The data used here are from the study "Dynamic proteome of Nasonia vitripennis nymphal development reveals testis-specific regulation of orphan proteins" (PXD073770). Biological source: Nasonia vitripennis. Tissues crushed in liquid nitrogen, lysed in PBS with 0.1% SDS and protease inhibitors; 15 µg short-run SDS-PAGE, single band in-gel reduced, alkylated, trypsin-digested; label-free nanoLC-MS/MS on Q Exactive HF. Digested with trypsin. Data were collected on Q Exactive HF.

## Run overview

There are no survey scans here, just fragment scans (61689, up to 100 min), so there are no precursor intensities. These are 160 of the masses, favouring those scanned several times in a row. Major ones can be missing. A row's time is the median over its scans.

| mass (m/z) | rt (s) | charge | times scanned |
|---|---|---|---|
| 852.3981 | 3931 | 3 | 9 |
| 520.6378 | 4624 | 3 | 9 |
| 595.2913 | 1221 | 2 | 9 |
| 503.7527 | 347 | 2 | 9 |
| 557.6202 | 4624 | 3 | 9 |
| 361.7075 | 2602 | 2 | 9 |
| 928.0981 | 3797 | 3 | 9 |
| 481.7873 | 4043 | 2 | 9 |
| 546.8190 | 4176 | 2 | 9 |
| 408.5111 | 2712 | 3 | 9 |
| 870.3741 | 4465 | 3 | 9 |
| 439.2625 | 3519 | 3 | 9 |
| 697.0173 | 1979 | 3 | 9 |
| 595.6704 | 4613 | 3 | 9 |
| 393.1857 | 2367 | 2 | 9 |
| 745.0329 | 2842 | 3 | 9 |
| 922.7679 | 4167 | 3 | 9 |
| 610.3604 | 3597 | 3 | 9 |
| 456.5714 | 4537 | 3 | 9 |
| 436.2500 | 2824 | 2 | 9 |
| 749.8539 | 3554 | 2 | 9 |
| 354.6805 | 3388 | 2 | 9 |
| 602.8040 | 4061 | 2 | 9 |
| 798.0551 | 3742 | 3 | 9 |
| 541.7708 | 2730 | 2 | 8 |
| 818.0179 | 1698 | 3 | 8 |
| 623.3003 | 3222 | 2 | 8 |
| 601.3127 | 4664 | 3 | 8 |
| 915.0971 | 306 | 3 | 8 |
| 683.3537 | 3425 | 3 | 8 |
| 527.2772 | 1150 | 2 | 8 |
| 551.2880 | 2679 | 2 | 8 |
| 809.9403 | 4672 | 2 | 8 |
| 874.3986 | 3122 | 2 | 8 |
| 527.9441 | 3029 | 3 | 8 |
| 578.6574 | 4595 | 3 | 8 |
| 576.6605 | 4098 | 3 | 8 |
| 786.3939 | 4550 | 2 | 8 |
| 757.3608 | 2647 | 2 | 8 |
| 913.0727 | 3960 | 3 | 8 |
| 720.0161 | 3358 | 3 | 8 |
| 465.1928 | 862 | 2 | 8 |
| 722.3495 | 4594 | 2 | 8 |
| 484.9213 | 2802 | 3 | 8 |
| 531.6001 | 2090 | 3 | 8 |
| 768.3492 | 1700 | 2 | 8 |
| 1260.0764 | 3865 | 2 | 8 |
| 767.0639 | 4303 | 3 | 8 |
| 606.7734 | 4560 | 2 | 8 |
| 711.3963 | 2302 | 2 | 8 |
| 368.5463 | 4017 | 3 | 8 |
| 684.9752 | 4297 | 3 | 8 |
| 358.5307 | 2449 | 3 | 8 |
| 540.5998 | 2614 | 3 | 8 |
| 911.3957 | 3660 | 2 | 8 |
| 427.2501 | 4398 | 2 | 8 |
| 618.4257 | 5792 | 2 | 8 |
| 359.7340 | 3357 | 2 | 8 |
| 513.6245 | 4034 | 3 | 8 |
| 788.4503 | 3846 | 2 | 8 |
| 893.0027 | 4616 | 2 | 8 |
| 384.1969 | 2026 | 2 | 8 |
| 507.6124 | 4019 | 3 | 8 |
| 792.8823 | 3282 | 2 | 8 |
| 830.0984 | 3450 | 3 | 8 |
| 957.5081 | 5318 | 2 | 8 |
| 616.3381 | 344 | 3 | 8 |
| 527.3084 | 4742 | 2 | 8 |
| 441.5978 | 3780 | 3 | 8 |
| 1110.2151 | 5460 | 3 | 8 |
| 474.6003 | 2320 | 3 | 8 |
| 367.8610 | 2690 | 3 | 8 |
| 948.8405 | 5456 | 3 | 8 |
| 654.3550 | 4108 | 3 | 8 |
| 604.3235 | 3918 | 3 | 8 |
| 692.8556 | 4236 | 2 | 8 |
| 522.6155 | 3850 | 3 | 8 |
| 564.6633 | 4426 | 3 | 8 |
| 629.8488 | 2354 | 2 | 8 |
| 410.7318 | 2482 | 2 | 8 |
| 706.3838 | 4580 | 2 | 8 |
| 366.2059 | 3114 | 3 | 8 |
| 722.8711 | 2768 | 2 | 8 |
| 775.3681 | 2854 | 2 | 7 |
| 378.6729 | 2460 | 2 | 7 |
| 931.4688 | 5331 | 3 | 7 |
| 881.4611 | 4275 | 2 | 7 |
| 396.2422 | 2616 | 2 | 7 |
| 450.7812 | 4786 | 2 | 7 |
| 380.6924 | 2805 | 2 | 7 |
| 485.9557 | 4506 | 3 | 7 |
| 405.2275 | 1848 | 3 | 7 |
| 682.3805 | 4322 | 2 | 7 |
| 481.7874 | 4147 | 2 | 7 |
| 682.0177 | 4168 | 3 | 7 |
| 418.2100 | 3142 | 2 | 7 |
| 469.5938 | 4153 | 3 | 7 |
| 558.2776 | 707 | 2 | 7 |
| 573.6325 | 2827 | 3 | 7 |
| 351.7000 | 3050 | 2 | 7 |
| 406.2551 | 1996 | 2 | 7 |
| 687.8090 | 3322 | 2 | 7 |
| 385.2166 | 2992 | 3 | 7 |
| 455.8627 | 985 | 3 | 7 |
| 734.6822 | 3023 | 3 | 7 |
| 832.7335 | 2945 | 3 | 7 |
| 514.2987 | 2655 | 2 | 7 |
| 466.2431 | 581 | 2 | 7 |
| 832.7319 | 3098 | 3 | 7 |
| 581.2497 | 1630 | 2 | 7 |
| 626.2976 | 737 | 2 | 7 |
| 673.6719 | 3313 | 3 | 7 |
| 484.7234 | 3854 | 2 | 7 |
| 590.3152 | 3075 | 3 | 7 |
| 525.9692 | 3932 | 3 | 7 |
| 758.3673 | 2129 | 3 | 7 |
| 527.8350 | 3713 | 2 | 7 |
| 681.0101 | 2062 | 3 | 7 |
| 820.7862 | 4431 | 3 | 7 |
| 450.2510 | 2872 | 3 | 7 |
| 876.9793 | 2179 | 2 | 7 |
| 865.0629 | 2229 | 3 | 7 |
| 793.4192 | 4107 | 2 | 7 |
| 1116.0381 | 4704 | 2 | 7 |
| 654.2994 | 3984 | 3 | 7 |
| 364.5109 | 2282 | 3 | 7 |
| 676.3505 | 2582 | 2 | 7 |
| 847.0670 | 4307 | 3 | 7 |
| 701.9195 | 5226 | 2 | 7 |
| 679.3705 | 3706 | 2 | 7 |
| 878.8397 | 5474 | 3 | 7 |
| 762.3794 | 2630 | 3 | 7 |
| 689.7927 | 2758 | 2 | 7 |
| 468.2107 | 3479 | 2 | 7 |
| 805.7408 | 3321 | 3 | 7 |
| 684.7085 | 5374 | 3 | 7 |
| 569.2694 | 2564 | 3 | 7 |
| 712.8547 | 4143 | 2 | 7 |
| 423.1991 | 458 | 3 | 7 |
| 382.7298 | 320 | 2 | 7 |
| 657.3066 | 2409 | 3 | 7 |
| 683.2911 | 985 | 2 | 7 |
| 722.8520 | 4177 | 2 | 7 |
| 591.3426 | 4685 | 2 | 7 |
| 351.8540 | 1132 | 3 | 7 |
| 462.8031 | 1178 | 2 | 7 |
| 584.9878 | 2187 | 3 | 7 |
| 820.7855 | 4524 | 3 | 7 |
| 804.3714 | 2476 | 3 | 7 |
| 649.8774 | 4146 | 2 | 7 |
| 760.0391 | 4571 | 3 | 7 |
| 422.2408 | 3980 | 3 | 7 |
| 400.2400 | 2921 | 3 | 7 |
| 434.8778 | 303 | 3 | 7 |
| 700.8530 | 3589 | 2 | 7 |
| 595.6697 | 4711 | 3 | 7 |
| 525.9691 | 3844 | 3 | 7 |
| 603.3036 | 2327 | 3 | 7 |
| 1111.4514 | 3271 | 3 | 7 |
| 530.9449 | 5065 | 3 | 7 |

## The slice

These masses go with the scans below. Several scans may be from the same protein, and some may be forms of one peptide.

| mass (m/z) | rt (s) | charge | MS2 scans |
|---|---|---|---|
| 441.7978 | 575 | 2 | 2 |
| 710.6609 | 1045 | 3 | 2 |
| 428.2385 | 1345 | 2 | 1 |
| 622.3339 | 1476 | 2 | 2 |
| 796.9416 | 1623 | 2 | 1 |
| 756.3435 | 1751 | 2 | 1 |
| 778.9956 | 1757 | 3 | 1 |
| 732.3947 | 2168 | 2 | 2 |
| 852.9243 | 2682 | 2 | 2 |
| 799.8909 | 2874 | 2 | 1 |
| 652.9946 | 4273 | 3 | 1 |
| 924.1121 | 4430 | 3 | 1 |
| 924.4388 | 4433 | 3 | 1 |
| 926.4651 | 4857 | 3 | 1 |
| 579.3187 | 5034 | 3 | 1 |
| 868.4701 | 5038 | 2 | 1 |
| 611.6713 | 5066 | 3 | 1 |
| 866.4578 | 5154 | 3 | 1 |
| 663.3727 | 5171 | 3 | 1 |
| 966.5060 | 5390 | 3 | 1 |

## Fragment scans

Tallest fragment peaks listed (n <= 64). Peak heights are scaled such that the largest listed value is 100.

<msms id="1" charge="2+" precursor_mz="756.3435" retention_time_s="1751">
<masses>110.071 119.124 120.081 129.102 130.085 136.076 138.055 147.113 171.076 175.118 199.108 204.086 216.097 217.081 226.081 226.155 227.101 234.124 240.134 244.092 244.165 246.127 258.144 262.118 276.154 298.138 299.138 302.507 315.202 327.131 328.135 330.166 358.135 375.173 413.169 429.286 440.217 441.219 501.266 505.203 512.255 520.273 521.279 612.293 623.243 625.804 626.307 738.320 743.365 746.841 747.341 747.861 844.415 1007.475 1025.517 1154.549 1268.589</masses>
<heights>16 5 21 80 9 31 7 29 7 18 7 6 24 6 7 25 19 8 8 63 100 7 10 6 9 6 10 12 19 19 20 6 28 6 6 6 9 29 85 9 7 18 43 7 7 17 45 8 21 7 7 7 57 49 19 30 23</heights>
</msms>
Best hit: NENFYTNQPQEK
Estimated confidence: firm
Source protein: Zyxin (100114327, A0A7M7IQT0)
Peak annotations:
  501.266 y4
  129.102 y1-H2O
  244.092 b2
  844.415 y7
  1007.475 y8
  136.076 imm(Y)
  1154.549 y9
  147.113 y1
  358.135 b3
  216.097 a2
  1268.589 y10
  743.365 y6
  120.081 imm(F)
  258.144 y2-H2O
  130.085 y1-NH3
  276.154 y2
  505.203 b4
  234.124 NF-CO internal
  747.341 precursor-H2O²⁺
  612.293 y5-NH3
  226.081 b2-H2O
  262.118 NF internal

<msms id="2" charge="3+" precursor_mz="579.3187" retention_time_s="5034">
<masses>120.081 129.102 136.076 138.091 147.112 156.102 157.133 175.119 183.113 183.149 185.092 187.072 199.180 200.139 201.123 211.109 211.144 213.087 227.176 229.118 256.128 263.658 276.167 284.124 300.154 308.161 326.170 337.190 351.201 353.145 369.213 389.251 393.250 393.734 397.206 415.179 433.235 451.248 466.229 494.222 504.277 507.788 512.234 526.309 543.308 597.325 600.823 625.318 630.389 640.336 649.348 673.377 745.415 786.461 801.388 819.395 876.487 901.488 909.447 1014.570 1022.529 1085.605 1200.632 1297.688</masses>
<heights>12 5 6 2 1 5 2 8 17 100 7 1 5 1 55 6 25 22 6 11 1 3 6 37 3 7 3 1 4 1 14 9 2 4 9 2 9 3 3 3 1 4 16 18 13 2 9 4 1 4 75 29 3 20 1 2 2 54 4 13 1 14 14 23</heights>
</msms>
Best hit: EVPIPDAIDIFHLTR
Estimated confidence: firm
Source protein: ATP-binding cassette sub-family F member 2 (100122186, A0A7M7IVS1)
Peak annotations:
  183.149 PI-CO internal
  649.348 y11²⁺
  201.123 a2
  901.488 y7
  284.124 PDA internal
  673.377 y5
  211.144 PI internal
  1297.688 y11
  213.087 PD internal
  786.461 y6
  526.309 y4
  512.234 PDAID internal
  1085.605 y9
  1200.632 y10
  1014.570 y8
  543.308 y9²⁺
  120.081 imm(F)
  229.118 b2
  389.251 y3
  600.823 y10²⁺
  397.206 IPDA internal
  175.119 y1
  308.161 b3-H2O
  185.092 PD-CO internal
  276.167 y2
  211.109 b2-H2O
  393.734 y6²⁺
  640.336 y11-H2O²⁺
  507.788 y8²⁺
  625.318 PDAIDI internal
  326.170 b3
  300.154 DAI internal
  263.658 y4²⁺
  451.248 y7²⁺
  745.415 y13-H2O²⁺
  415.179 DAID internal
  187.072 DA internal
  337.190 y5²⁺

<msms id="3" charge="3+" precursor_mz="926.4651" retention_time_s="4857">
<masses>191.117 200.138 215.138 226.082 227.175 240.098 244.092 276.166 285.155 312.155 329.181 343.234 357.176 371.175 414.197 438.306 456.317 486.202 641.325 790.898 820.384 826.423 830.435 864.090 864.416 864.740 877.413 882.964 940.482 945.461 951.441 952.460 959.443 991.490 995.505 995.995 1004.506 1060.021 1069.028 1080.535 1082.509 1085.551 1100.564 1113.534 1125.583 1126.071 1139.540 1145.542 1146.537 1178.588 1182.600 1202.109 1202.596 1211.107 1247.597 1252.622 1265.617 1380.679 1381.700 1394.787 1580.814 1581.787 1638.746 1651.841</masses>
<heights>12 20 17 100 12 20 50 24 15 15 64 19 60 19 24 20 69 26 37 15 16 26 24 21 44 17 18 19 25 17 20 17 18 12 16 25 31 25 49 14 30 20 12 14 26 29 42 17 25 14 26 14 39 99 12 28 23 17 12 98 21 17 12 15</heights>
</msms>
Best hit: (ac)-SNIGNLEQDIASLQLGHDGSHTTTVK
Estimated confidence: firm
Source protein: Zyxin (100114327, A0A7M7IQT0)
Peak annotations:
  226.082 b2-H2O
  1211.107 y23²⁺
  329.181 a3
  357.176 b3
  244.092 b2
  1069.028 y20²⁺
  1139.540 y11
  1202.596 y23-NH3²⁺
  641.325 b6
  1004.506 y19²⁺
  1252.622 y12
  826.423 y16²⁺
  1182.600 y22²⁺
  995.995 y19-NH3²⁺
  1060.021 y20-H2O²⁺
  940.482 y18²⁺
  414.197 b4
  830.435 y8
  882.964 y17²⁺
  945.461 y9
  1380.679 y13
  995.505 y19-H2O²⁺
  1651.841 y16
  285.155 NIG internal
  790.898 y15²⁺

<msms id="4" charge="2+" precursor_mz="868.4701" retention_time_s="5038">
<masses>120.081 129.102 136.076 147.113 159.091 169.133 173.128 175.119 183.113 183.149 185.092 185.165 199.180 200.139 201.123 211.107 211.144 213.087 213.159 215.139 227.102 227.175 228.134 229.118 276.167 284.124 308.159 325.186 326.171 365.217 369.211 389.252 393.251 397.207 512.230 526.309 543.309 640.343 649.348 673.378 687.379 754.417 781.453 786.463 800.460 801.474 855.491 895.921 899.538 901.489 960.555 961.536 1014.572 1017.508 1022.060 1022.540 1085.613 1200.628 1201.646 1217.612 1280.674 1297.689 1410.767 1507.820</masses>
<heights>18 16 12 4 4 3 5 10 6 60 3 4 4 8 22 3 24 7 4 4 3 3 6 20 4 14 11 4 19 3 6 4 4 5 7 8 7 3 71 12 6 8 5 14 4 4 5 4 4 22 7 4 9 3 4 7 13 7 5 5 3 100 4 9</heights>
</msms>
The same neutral mass as scan 2, at another charge and at about the same time. The peaks in common include that scan's y6, y7, y8, y9, y9²⁺, y10, y11 and y11²⁺.
Best hit: EVPIPDAIDIFHLTR
Estimated confidence: firm
Source protein: ATP-binding cassette sub-family F member 2 (100122186, A0A7M7IVS1)
Peak annotations:
  1297.689 y11
  649.348 y11²⁺
  183.149 PI-CO internal
  211.144 PI internal
  901.489 y7
  201.123 a2
  229.118 b2
  326.171 b3
  120.081 imm(F)
  786.463 y6
  284.124 PDA internal
  1085.613 y9
  673.378 y5
  308.159 b3-H2O
  175.119 y1
  1014.572 y8
  1507.820 y13
  754.417 y13²⁺
  526.309 y4
  1200.628 y10
  213.087 PD internal
  543.309 y9²⁺
  397.207 IPDA internal
  215.139 LT internal
  276.167 y2
  1410.767 y12
  389.252 y3
  640.343 y11-H2O²⁺
  185.092 PD-CO internal
  211.107 b2-H2O
  1280.674 y11-NH3

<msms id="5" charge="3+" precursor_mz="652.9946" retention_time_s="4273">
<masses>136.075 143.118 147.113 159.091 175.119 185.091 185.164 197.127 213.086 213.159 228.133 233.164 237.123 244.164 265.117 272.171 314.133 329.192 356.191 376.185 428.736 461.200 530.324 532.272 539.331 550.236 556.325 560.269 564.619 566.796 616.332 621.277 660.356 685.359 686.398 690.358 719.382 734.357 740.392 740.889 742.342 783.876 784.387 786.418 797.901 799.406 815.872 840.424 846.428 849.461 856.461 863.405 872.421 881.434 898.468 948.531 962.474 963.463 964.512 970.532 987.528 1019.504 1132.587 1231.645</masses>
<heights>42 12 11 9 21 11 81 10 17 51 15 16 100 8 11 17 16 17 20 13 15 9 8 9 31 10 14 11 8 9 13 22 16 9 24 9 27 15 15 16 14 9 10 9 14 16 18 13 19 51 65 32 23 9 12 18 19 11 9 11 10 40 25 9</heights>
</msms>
Best hit: TYPDTFVLYHYNGLPR at M+1
Estimated confidence: firm
Source protein: Ubiquitin carboxyl-terminal hydrolase MINDY (100121364, A0A7M7G6Z6)
Peak annotations:
  237.123 a2
  136.075 imm(Y)
  1019.504 y8
  719.382 y6
  1132.587 y9
  175.119 y1
  846.428 y14²⁺
  272.171 y2
  314.133 PDT internal
  740.889 y12²⁺+i
  740.392 y12²⁺
  797.901 y13²⁺
  616.332 y10²⁺
  560.269 PDTFV internal
  265.117 b2
  566.796 y9²⁺
  532.272 y13³⁺
  1231.645 y10
  461.200 PDTF internal
  564.619 y14³⁺

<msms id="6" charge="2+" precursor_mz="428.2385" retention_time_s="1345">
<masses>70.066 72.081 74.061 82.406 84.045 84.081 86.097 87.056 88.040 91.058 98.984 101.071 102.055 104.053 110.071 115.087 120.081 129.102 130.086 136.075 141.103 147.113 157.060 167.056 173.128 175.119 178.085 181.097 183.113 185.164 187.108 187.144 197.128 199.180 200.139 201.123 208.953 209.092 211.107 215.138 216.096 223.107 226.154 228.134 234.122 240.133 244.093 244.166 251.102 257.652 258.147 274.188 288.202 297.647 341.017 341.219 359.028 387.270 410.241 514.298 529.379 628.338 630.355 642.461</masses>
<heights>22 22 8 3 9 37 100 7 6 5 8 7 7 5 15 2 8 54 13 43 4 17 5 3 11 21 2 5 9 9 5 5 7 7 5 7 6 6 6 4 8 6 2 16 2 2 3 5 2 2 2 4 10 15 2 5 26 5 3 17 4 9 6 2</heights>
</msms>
Best hit: LNNPEIR
Estimated confidence: good
Source protein: Luciferin 4-monooxygenase (100121299, A0A7M7TDI1)
Peak annotations:
  86.097 imm(L/I)
  70.066 imm(P)
  175.119 y1
  514.298 y4
  228.134 b2
  288.202 y2
  628.338 y5
  84.045 imm(E-H2O)
  87.056 imm(N)
  102.055 imm(E)
  211.107 b2-NH3
  200.139 a2
  257.652 y4²⁺

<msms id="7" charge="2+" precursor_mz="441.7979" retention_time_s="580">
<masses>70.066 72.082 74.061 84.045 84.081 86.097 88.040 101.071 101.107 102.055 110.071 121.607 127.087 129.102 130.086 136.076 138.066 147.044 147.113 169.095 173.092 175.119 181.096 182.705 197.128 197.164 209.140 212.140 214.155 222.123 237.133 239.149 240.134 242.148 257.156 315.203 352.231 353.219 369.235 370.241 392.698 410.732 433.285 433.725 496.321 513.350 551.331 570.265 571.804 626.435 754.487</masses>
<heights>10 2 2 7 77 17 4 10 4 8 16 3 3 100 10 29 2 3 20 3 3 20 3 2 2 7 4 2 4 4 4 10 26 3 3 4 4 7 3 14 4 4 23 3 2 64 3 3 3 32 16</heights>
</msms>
Best hit: KQIPLKR
Estimated confidence: firm
Source protein: 60S ribosomal protein L44 (A0A7M7GCY2)
Peak annotations:
  84.081 imm(K-NH3)
  513.350 y4
  626.435 y5
  240.134 b2-NH3
  433.285 precursor-NH3²⁺
  175.119 y1
  86.097 imm(L/I)
  754.487 y6
  370.241 b3
  101.071 imm(Q)
  70.066 imm(P)
  239.149 b2-H2O
  353.219 b3-NH3
  84.045 imm(Q-NH3)
  101.107 a1
  352.231 b3-H2O
  214.155 QI-CO internal
  369.235 y6-NH3²⁺
  242.148 QI internal
  257.156 b2
  496.321 y4-NH3

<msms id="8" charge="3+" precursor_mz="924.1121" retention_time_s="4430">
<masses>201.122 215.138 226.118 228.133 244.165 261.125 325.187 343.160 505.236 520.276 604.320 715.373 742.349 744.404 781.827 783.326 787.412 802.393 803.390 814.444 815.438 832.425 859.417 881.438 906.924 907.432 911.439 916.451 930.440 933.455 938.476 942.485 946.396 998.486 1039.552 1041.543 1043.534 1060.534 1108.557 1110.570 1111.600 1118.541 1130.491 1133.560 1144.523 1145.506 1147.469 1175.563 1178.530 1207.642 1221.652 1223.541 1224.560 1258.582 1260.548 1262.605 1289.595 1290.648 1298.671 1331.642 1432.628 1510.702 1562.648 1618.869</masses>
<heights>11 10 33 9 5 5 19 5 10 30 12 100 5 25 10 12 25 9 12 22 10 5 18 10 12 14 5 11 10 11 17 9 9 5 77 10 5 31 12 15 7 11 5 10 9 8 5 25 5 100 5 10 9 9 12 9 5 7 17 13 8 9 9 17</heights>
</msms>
Best hit: YDDKNFYSNIGNMPAPQVPLTNDR at M+1
Estimated confidence: good
Source protein: Zyxin (100114327, A0A7M7IQT0)
Peak annotations:
  1207.642 y11
  715.373 y6
  1039.552 y9
  226.118 PQ internal
  520.276 y9²⁺
  814.444 y7
  325.187 PQV internal
  1110.570 y10
  783.326 b6
  604.320 y11²⁺
  1260.548 b10
  505.236 y4
  781.827 b13²⁺
  215.138 LT internal
  228.133 NI internal
  946.396 b7
  942.485 y8
  1562.648 b13
  1147.469 b9
  1289.595 b23-NH3²⁺

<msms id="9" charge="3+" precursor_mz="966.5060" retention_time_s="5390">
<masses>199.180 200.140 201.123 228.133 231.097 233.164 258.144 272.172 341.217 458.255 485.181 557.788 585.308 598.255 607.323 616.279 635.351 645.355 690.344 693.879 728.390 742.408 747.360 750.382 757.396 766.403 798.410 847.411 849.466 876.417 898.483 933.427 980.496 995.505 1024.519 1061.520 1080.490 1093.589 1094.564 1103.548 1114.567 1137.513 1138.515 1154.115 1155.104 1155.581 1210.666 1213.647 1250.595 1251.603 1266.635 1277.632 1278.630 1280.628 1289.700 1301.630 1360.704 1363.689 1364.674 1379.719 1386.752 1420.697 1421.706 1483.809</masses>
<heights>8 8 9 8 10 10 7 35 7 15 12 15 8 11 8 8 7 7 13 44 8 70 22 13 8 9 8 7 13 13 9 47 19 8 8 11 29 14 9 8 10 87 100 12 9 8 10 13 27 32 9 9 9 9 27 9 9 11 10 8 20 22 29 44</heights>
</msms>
Best hit: ILNFYFPSC(cam)GTIPPPVIMVQNVSFR at M+1
Estimated confidence: good
Source protein: ATP-binding cassette sub-family F member 2 (100122186, A0A7M7IVS1)
Peak annotations:
  742.408 y13²⁺
  693.879 y12²⁺
  1483.809 y13
  1289.700 y11
  1386.752 y12
  980.496 y8
  1093.589 y9
  849.466 y7
  750.382 y6
  1114.567 y20-H2O²⁺
  1278.630 y22²⁺
  798.410 b6
  199.180 a2
  616.279 PSC(cam)GTI internal
  645.355 y11²⁺
  341.217 b3

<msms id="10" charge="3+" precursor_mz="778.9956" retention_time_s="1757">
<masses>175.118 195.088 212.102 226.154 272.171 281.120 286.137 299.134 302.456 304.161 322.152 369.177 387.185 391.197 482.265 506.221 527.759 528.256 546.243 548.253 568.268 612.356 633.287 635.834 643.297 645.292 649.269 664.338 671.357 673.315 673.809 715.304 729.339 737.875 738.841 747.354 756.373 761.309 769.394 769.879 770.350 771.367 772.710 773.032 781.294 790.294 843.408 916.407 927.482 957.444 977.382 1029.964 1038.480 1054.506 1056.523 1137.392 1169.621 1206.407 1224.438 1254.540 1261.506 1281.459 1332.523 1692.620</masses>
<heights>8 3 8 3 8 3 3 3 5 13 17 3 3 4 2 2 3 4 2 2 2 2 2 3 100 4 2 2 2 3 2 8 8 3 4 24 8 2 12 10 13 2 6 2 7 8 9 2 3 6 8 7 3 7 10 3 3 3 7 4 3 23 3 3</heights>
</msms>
Best hit: DGSDETRSEC(cam)SGPNSLPC(cam)NPR
Estimated confidence: firm
Source protein: Uncharacterized protein (A0A7M7H737)
Peak annotations:
  643.297 y5
  1281.459 b12
  322.152 y5²⁺
  843.408 y7
  790.294 b15²⁺
  175.118 y1
  272.171 y2
  977.382 b9
  212.102 PN internal
  756.373 y6
  781.294 b15-H2O²⁺
  1224.438 b11
  1054.506 y9
  957.444 y8
  528.256 y9²⁺+i
  527.759 y9²⁺
  1137.392 b10
  299.134 PNS internal
  761.309 b7
  916.407 y16²⁺
  546.243 y4
Likely co-fragmented peptide: VDATIESDLAEKHK, charge 2, m/z 778.40; its peaks: b3 286.137, b4 387.185, y8 927.482, y9 1056.523

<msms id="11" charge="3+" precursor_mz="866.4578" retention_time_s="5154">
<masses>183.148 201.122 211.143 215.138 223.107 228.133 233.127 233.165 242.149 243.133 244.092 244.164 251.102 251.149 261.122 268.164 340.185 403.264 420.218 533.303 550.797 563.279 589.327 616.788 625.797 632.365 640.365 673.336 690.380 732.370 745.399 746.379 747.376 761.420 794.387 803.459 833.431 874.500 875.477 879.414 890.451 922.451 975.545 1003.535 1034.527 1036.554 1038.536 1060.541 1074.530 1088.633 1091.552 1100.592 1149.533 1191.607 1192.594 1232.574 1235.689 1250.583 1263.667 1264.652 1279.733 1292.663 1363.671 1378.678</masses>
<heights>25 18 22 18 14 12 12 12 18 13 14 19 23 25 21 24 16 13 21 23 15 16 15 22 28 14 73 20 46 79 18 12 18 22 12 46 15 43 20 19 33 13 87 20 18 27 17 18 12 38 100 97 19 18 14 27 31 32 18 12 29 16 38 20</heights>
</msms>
Best hit: TAQGSSSFILQAITVPYVPLNTC(cam)K at M+2
Estimated confidence: tentative
Source protein: Uncharacterized protein (A0A7M7H737), if the peptide is right
Peak annotations:
  1091.552 y9
  732.370 y6
  879.414 b9
  1191.607 b12
  1074.530 y9-NH3

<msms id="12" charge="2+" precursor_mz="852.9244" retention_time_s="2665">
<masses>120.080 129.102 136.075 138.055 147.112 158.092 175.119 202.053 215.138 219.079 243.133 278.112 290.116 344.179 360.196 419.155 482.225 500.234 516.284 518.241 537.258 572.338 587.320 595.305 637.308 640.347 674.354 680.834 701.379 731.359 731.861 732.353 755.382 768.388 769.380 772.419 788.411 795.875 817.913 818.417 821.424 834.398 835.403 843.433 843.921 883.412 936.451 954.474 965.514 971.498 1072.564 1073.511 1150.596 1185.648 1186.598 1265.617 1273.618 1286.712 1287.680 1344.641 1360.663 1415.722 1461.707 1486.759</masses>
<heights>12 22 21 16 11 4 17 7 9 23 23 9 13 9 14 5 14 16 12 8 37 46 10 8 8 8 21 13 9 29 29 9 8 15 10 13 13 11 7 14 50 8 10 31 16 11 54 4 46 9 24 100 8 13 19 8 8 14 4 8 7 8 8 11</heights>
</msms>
Best hit: AM(ox)AETLTQAAEPTNLK
Estimated confidence: firm
Source protein: Ubiquitin carboxyl-terminal hydrolase MINDY (100121364, A0A7M7G6Z6)
Peak annotations:
  572.338 y5
  1072.564 y10
  219.079 b2
  129.102 y1-H2O
  843.921 precursor-H2O²⁺
  1286.712 y12
  772.419 y7
  1185.648 y11
  290.116 b3
  147.112 y1
  1486.759 y14
  971.498 y9
  701.379 y6
  1415.722 y13
  755.382 y7-NH3
  419.155 b4
  954.474 y9-NH3
Likely co-fragmented peptide: LETSSIHDFSAGVANR, charge 2, m/z 852.42; its peaks: y1 175.119, b2 243.133, b3 344.179, y3 360.196, y5 516.284, b5 518.241, y6 587.320, y7 674.354, b7 768.388, y8 821.424, b8 883.412, y9 936.451, y10 1073.511, y11 1186.598, y12 1273.618, b13 1344.641, y13 1360.663, y14 1461.707

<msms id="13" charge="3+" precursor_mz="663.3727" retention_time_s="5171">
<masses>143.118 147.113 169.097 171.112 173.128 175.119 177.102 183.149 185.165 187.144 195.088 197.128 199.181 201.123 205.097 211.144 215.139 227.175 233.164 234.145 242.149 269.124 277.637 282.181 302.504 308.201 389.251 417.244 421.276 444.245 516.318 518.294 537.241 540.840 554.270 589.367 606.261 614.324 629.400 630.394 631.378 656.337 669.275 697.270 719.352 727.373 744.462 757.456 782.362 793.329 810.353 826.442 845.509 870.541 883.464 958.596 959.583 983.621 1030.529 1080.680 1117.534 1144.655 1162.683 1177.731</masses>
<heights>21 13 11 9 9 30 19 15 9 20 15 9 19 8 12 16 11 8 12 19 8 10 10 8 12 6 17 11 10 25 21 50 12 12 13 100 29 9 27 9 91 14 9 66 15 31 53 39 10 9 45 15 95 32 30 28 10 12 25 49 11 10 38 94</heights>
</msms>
Best hit: GIDKQNAVGFLTLLETLR
Estimated confidence: good
Source protein: Ubiquitin carboxyl-terminal hydrolase MINDY (100121364, A0A7M7G6Z6)
Peak annotations:
  845.509 y7
  631.378 y5
  744.462 y6
  518.294 y4
  1162.683 y10
  727.373 b7
  175.119 y1
  883.464 b9
  958.596 y8
  1030.529 b10
  143.118 a2
  389.251 y3
  826.442 b8
  656.337 b6
  171.112 b2
  614.324 b12-NH3²⁺

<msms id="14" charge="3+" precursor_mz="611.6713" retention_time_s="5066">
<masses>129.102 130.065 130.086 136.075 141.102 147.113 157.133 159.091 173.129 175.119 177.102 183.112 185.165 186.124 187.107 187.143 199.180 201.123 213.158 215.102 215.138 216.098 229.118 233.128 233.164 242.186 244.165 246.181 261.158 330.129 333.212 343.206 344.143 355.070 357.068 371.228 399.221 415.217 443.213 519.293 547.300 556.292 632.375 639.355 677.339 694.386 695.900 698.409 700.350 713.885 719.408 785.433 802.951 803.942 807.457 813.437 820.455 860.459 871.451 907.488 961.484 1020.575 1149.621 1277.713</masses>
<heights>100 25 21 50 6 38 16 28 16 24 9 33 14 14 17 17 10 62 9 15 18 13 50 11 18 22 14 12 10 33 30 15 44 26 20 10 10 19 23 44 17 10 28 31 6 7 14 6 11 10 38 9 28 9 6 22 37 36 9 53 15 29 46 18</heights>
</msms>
Best hit: LDDVIKELSTSLWSVK
Estimated confidence: firm
Source protein: GOLD domain-containing protein (100119838, A0A7M7G962)
Peak annotations:
  129.102 y1-H2O
  201.123 a2
  907.488 y8
  229.118 b2
  1149.621 y10
  344.143 b3
  519.293 y4
  147.113 y1
  719.408 y6
  820.455 y7
  860.459 y15²⁺
  330.129 DDV internal
  639.355 y11²⁺
  333.212 y3
  1020.575 y9
  802.951 y14²⁺
  632.375 y5
  159.091 imm(W)
  443.213 b4
  242.186 IK internal
  813.437 b7
  130.086 y1-NH3
  415.217 a4
  1277.713 y11
  187.107 SV internal
  215.102 DV internal
  695.900 y12²⁺
  185.165 VI-CO internal
  246.181 y2
  371.228 IKE internal
  556.292 b5
  213.158 VI internal

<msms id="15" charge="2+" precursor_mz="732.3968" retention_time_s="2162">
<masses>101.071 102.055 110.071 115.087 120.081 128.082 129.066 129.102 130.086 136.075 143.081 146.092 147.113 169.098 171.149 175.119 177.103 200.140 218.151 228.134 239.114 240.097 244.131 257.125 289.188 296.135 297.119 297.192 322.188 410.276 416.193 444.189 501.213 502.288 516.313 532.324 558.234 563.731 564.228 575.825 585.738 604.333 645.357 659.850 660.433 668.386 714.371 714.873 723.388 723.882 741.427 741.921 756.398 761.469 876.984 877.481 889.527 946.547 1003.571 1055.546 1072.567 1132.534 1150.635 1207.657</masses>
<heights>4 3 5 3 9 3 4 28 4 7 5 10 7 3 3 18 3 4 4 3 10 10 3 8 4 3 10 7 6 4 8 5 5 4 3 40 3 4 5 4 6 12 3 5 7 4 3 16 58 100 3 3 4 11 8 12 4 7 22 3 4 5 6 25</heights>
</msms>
Best hit: QQGFGGQTKPIFR
Estimated confidence: good
Source protein: 60S ribosomal protein L44 (A0A7M7GCY2)
Peak annotations:
  723.882 precursor-NH3²⁺
  723.388 precursor-H2O²⁺
  532.324 y4
  1207.657 y11
  1003.571 y9
  175.119 y1
  604.333 y11²⁺
  761.469 y6
  239.114 b2-H2O
  240.097 b2-NH3
  297.119 b3-NH3
  120.081 imm(F)
  257.125 b2
  946.547 y8
  1150.635 y10
  322.188 y2
  444.189 b4-NH3
  501.213 b5-NH3
  659.850 y12-NH3²⁺
  889.527 y7
  575.825 y10²⁺
  502.288 y9²⁺
  101.071 a1
  558.234 b6-NH3
  296.135 b3-H2O

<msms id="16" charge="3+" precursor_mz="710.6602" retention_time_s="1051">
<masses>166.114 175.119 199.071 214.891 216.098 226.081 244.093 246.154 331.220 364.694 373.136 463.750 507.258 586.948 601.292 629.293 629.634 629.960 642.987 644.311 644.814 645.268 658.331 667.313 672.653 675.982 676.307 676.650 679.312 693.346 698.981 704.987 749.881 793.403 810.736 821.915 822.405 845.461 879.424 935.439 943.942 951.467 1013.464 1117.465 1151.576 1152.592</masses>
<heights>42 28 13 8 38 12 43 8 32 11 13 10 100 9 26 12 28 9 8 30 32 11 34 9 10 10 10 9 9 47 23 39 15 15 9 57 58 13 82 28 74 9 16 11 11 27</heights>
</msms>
Best hit: NEEDGSIKEDSPTPGQDRR
Estimated confidence: firm
Source protein: ATP-binding cassette sub-family F member 2 (100122186, A0A7M7IVS1)
Peak annotations:
  507.258 y9²⁺
  879.424 y16²⁺
  943.942 y17²⁺
  821.915 y15²⁺
  693.346 y12²⁺
  244.093 b2
  166.114 y2²⁺
  704.987 precursor-NH3³⁺
  216.098 a2
  331.220 y2
  629.634 y17³⁺
  935.439 y17-NH3²⁺
  175.119 y1
  793.403 y14²⁺
  749.881 y13²⁺
  373.136 b3
  226.081 b2-H2O
  629.293 y11²⁺
  1117.465 b10
  364.694 y6²⁺
  463.750 y8²⁺

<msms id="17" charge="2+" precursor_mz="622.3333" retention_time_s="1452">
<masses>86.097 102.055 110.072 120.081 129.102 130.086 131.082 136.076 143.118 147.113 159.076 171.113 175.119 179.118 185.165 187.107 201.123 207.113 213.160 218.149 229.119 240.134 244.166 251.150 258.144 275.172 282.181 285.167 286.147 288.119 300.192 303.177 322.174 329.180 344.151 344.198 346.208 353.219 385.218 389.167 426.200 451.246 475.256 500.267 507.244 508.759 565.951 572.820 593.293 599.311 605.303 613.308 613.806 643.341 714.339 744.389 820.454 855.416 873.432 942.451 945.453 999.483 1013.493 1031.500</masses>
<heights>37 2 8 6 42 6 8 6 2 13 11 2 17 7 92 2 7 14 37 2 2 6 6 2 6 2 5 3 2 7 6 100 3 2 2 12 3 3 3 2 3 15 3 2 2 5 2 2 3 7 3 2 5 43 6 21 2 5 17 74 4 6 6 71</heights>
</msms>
Best hit: LVSAETPAEQAK
Estimated confidence: firm
Source protein: Ubiquitin carboxyl-terminal hydrolase MINDY (100121364, A0A7M7G6Z6)
Peak annotations:
  185.165 a2
  1031.500 y10
  643.341 y6
  129.102 y1-H2O
  86.097 imm(L/I)
  213.160 b2
  744.389 y7
  873.432 y8
  147.113 y1
  159.076 SA internal
  131.082 SA-CO internal
  288.119 SAE internal
  201.123 y2-NH3
  130.086 y1-NH3
  258.144 VSA internal
  240.134 VSA-H2O internal
  1013.493 y10-H2O
  300.192 b3
  855.416 y8-H2O
  282.181 b3-H2O
  426.200 PAEQ internal
  346.208 y3
  322.174 y6²⁺
  353.219 b4-H2O
  475.256 y4
  389.167 SAET internal
  218.149 y2
  102.055 imm(E)
  500.267 b5
  329.180 y3-NH3
  187.107 VS internal
  507.244 y10-H2O²⁺

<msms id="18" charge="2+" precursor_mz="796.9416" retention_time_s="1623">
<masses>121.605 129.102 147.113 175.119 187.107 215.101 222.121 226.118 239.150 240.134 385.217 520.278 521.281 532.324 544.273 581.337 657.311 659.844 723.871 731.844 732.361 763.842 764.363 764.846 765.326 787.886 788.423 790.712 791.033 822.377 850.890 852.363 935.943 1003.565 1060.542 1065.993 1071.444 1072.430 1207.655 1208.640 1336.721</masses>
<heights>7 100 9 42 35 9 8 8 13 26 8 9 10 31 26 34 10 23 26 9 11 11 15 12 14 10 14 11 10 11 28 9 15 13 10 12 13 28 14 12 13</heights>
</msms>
Best hit: KQQGFGGQTKPIFR at M+1
Estimated confidence: good
Source protein: 60S ribosomal protein L44 (A0A7M7GCY2)
Peak annotations:
  175.119 y1
  532.324 y4
  240.134 b2-NH3
  723.871 y13-NH3²⁺
  659.844 y12-NH3²⁺
  1207.655 y11
  1003.565 y9
  239.150 b2-H2O
  1060.542 b10
  385.217 b3

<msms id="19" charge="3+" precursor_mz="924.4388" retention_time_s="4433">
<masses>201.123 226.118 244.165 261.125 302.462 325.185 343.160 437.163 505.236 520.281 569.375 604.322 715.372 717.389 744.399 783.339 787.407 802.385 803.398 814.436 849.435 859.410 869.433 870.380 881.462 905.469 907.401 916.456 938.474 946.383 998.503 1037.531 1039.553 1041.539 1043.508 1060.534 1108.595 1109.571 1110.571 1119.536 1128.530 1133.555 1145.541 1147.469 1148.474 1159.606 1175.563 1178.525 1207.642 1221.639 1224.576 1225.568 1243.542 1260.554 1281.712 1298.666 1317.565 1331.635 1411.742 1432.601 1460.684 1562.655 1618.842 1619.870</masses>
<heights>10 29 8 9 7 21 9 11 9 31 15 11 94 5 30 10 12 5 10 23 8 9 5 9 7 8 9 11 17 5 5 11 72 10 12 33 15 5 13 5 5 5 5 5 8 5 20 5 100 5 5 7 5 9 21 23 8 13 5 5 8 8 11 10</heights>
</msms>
Best hit: YDDKNFYSNIGNMPAPQVPLTNDR at M+2
Estimated confidence: fair
Could also be: YDDKNFYSNIGN(deam)MPAPQVPLTNDR at M+1 - speculative
Either deamidation, or the instrument picked a heavier isotope.
Source protein: Zyxin (100114327, A0A7M7IQT0)
Peak annotations for the leading candidate:
  1207.642 y11
  715.372 y6
  1039.553 y9
  520.281 y9²⁺
  226.118 PQ internal
  814.436 y7
  325.185 PQV internal
  1110.571 y10
  604.322 y11²⁺
  803.398 y15-NH3²⁺
  783.339 b6
  505.236 y4
  1260.554 b10
  1317.565 b11
  1148.474 b9+i
  1562.655 b13
  946.383 b7
  1243.542 b10-NH3
  1147.469 b9

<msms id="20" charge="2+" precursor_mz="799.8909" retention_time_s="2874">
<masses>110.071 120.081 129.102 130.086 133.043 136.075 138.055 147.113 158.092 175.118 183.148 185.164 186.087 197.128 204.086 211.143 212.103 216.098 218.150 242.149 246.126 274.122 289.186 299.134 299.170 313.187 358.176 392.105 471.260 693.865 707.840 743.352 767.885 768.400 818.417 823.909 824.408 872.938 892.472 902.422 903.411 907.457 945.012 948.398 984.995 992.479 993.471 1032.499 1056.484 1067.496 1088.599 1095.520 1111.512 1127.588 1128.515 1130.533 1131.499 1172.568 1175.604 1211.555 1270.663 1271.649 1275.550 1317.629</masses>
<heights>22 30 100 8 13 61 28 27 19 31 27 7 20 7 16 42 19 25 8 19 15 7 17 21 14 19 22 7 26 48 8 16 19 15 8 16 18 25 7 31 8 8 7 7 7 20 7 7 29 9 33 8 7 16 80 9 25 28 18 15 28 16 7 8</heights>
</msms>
Best hit: LPIM(ox)PEPGEDETVR
Estimated confidence: firm
Source protein: Zyxin (100114327, A0A7M7IQT0)
Peak annotations:
  1128.515 y10
  211.143 b2
  902.422 y8
  175.118 y1
  183.148 a2
  471.260 b4
  358.176 PIM(ox) internal
  767.885 precursor-CH4SO²⁺
  158.092 y1-NH3
  743.352 y13²⁺
  1211.555 y11-CH4SO
  1095.520 b10
  1275.550 y11

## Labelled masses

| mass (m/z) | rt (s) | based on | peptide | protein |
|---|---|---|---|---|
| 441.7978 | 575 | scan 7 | KQIPLKR | 60S ribosomal protein L44 (A0A7M7GCY2) |
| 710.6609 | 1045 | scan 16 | NEEDGSIKEDSPTPGQDRR | ATP-binding cassette sub-family F member 2 (A0A7M7IVS1) |
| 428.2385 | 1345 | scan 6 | LNNPEIR | Luciferin 4-monooxygenase (A0A7M7TDI1) |
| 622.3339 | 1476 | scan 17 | LVSAETPAEQAK | Ubiquitin carboxyl-terminal hydrolase MINDY (A0A7M7G6Z6) |
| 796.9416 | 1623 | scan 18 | KQQGFGGQTKPIFR at M+1 | 60S ribosomal protein L44 (A0A7M7GCY2) |
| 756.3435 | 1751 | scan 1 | NENFYTNQPQEK | Zyxin (A0A7M7IQT0) |
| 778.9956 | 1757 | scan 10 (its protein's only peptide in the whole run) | DGSDETRSEC(cam)SGPNSLPC(cam)NPR | Uncharacterized protein (A0A7M7H737) (rests on one peptide) |
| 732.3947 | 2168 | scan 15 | QQGFGGQTKPIFR | 60S ribosomal protein L44 (A0A7M7GCY2) |
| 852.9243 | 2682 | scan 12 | AM(ox)AETLTQAAEPTNLK | Ubiquitin carboxyl-terminal hydrolase MINDY (A0A7M7G6Z6) |
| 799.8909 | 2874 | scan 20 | LPIM(ox)PEPGEDETVR | Zyxin (A0A7M7IQT0) |
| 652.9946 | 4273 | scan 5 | TYPDTFVLYHYNGLPR at M+1 | Ubiquitin carboxyl-terminal hydrolase MINDY (A0A7M7G6Z6) |
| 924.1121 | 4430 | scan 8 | YDDKNFYSNIGNMPAPQVPLTNDR at M+1 | Zyxin (A0A7M7IQT0) |
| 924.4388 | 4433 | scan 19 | YDDKNFYSNIGNMPAPQVPLTNDR at M+2 (uncertain) | Zyxin (A0A7M7IQT0) |
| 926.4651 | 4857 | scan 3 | (ac)-SNIGNLEQDIASLQLGHDGSHTTTVK | Zyxin (A0A7M7IQT0) |
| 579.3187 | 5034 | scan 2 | EVPIPDAIDIFHLTR | ATP-binding cassette sub-family F member 2 (A0A7M7IVS1) |
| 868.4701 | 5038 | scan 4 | EVPIPDAIDIFHLTR | ATP-binding cassette sub-family F member 2 (A0A7M7IVS1) |
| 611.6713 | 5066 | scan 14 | LDDVIKELSTSLWSVK | GOLD domain-containing protein (A0A7M7G962) |
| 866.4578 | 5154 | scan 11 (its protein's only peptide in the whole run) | TAQGSSSFILQAITVPYVPLNTC(cam)K at M+2 (uncertain) | Uncharacterized protein (A0A7M7H737), if the peptide is right (rests on one peptide) |
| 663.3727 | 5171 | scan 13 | GIDKQNAVGFLTLLETLR | Ubiquitin carboxyl-terminal hydrolase MINDY (A0A7M7G6Z6) |
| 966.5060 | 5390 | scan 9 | ILNFYFPSC(cam)GTIPPPVIMVQNVSFR at M+1 | ATP-binding cassette sub-family F member 2 (A0A7M7IVS1) |

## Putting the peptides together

- Scans 1, 3, 8, 19 and 20: 4 peptides of Zyxin (100114327, A0A7M7IQT0). These scans cover residues 103-128, 213-224, 231-254 and 573-586 of its 644 residues.
- Scans 2, 4, 9 and 16: 3 peptides of ATP-binding cassette sub-family F member 2 (100122186, A0A7M7IVS1). These scans cover residues 33-51, 146-160 and 393-417 of its 637 residues.
- Scans 5, 12, 13 and 17: 4 peptides of Ubiquitin carboxyl-terminal hydrolase MINDY (100121364, A0A7M7G6Z6). These scans cover residues 88-103, 249-266, 300-311 and 377-392 of its 446 residues.
- Scans 7, 15 and 18: 3 peptides of 60S ribosomal protein L44 (A0A7M7GCY2). These scans cover residues 44-57 and 79-85 of its 104 residues.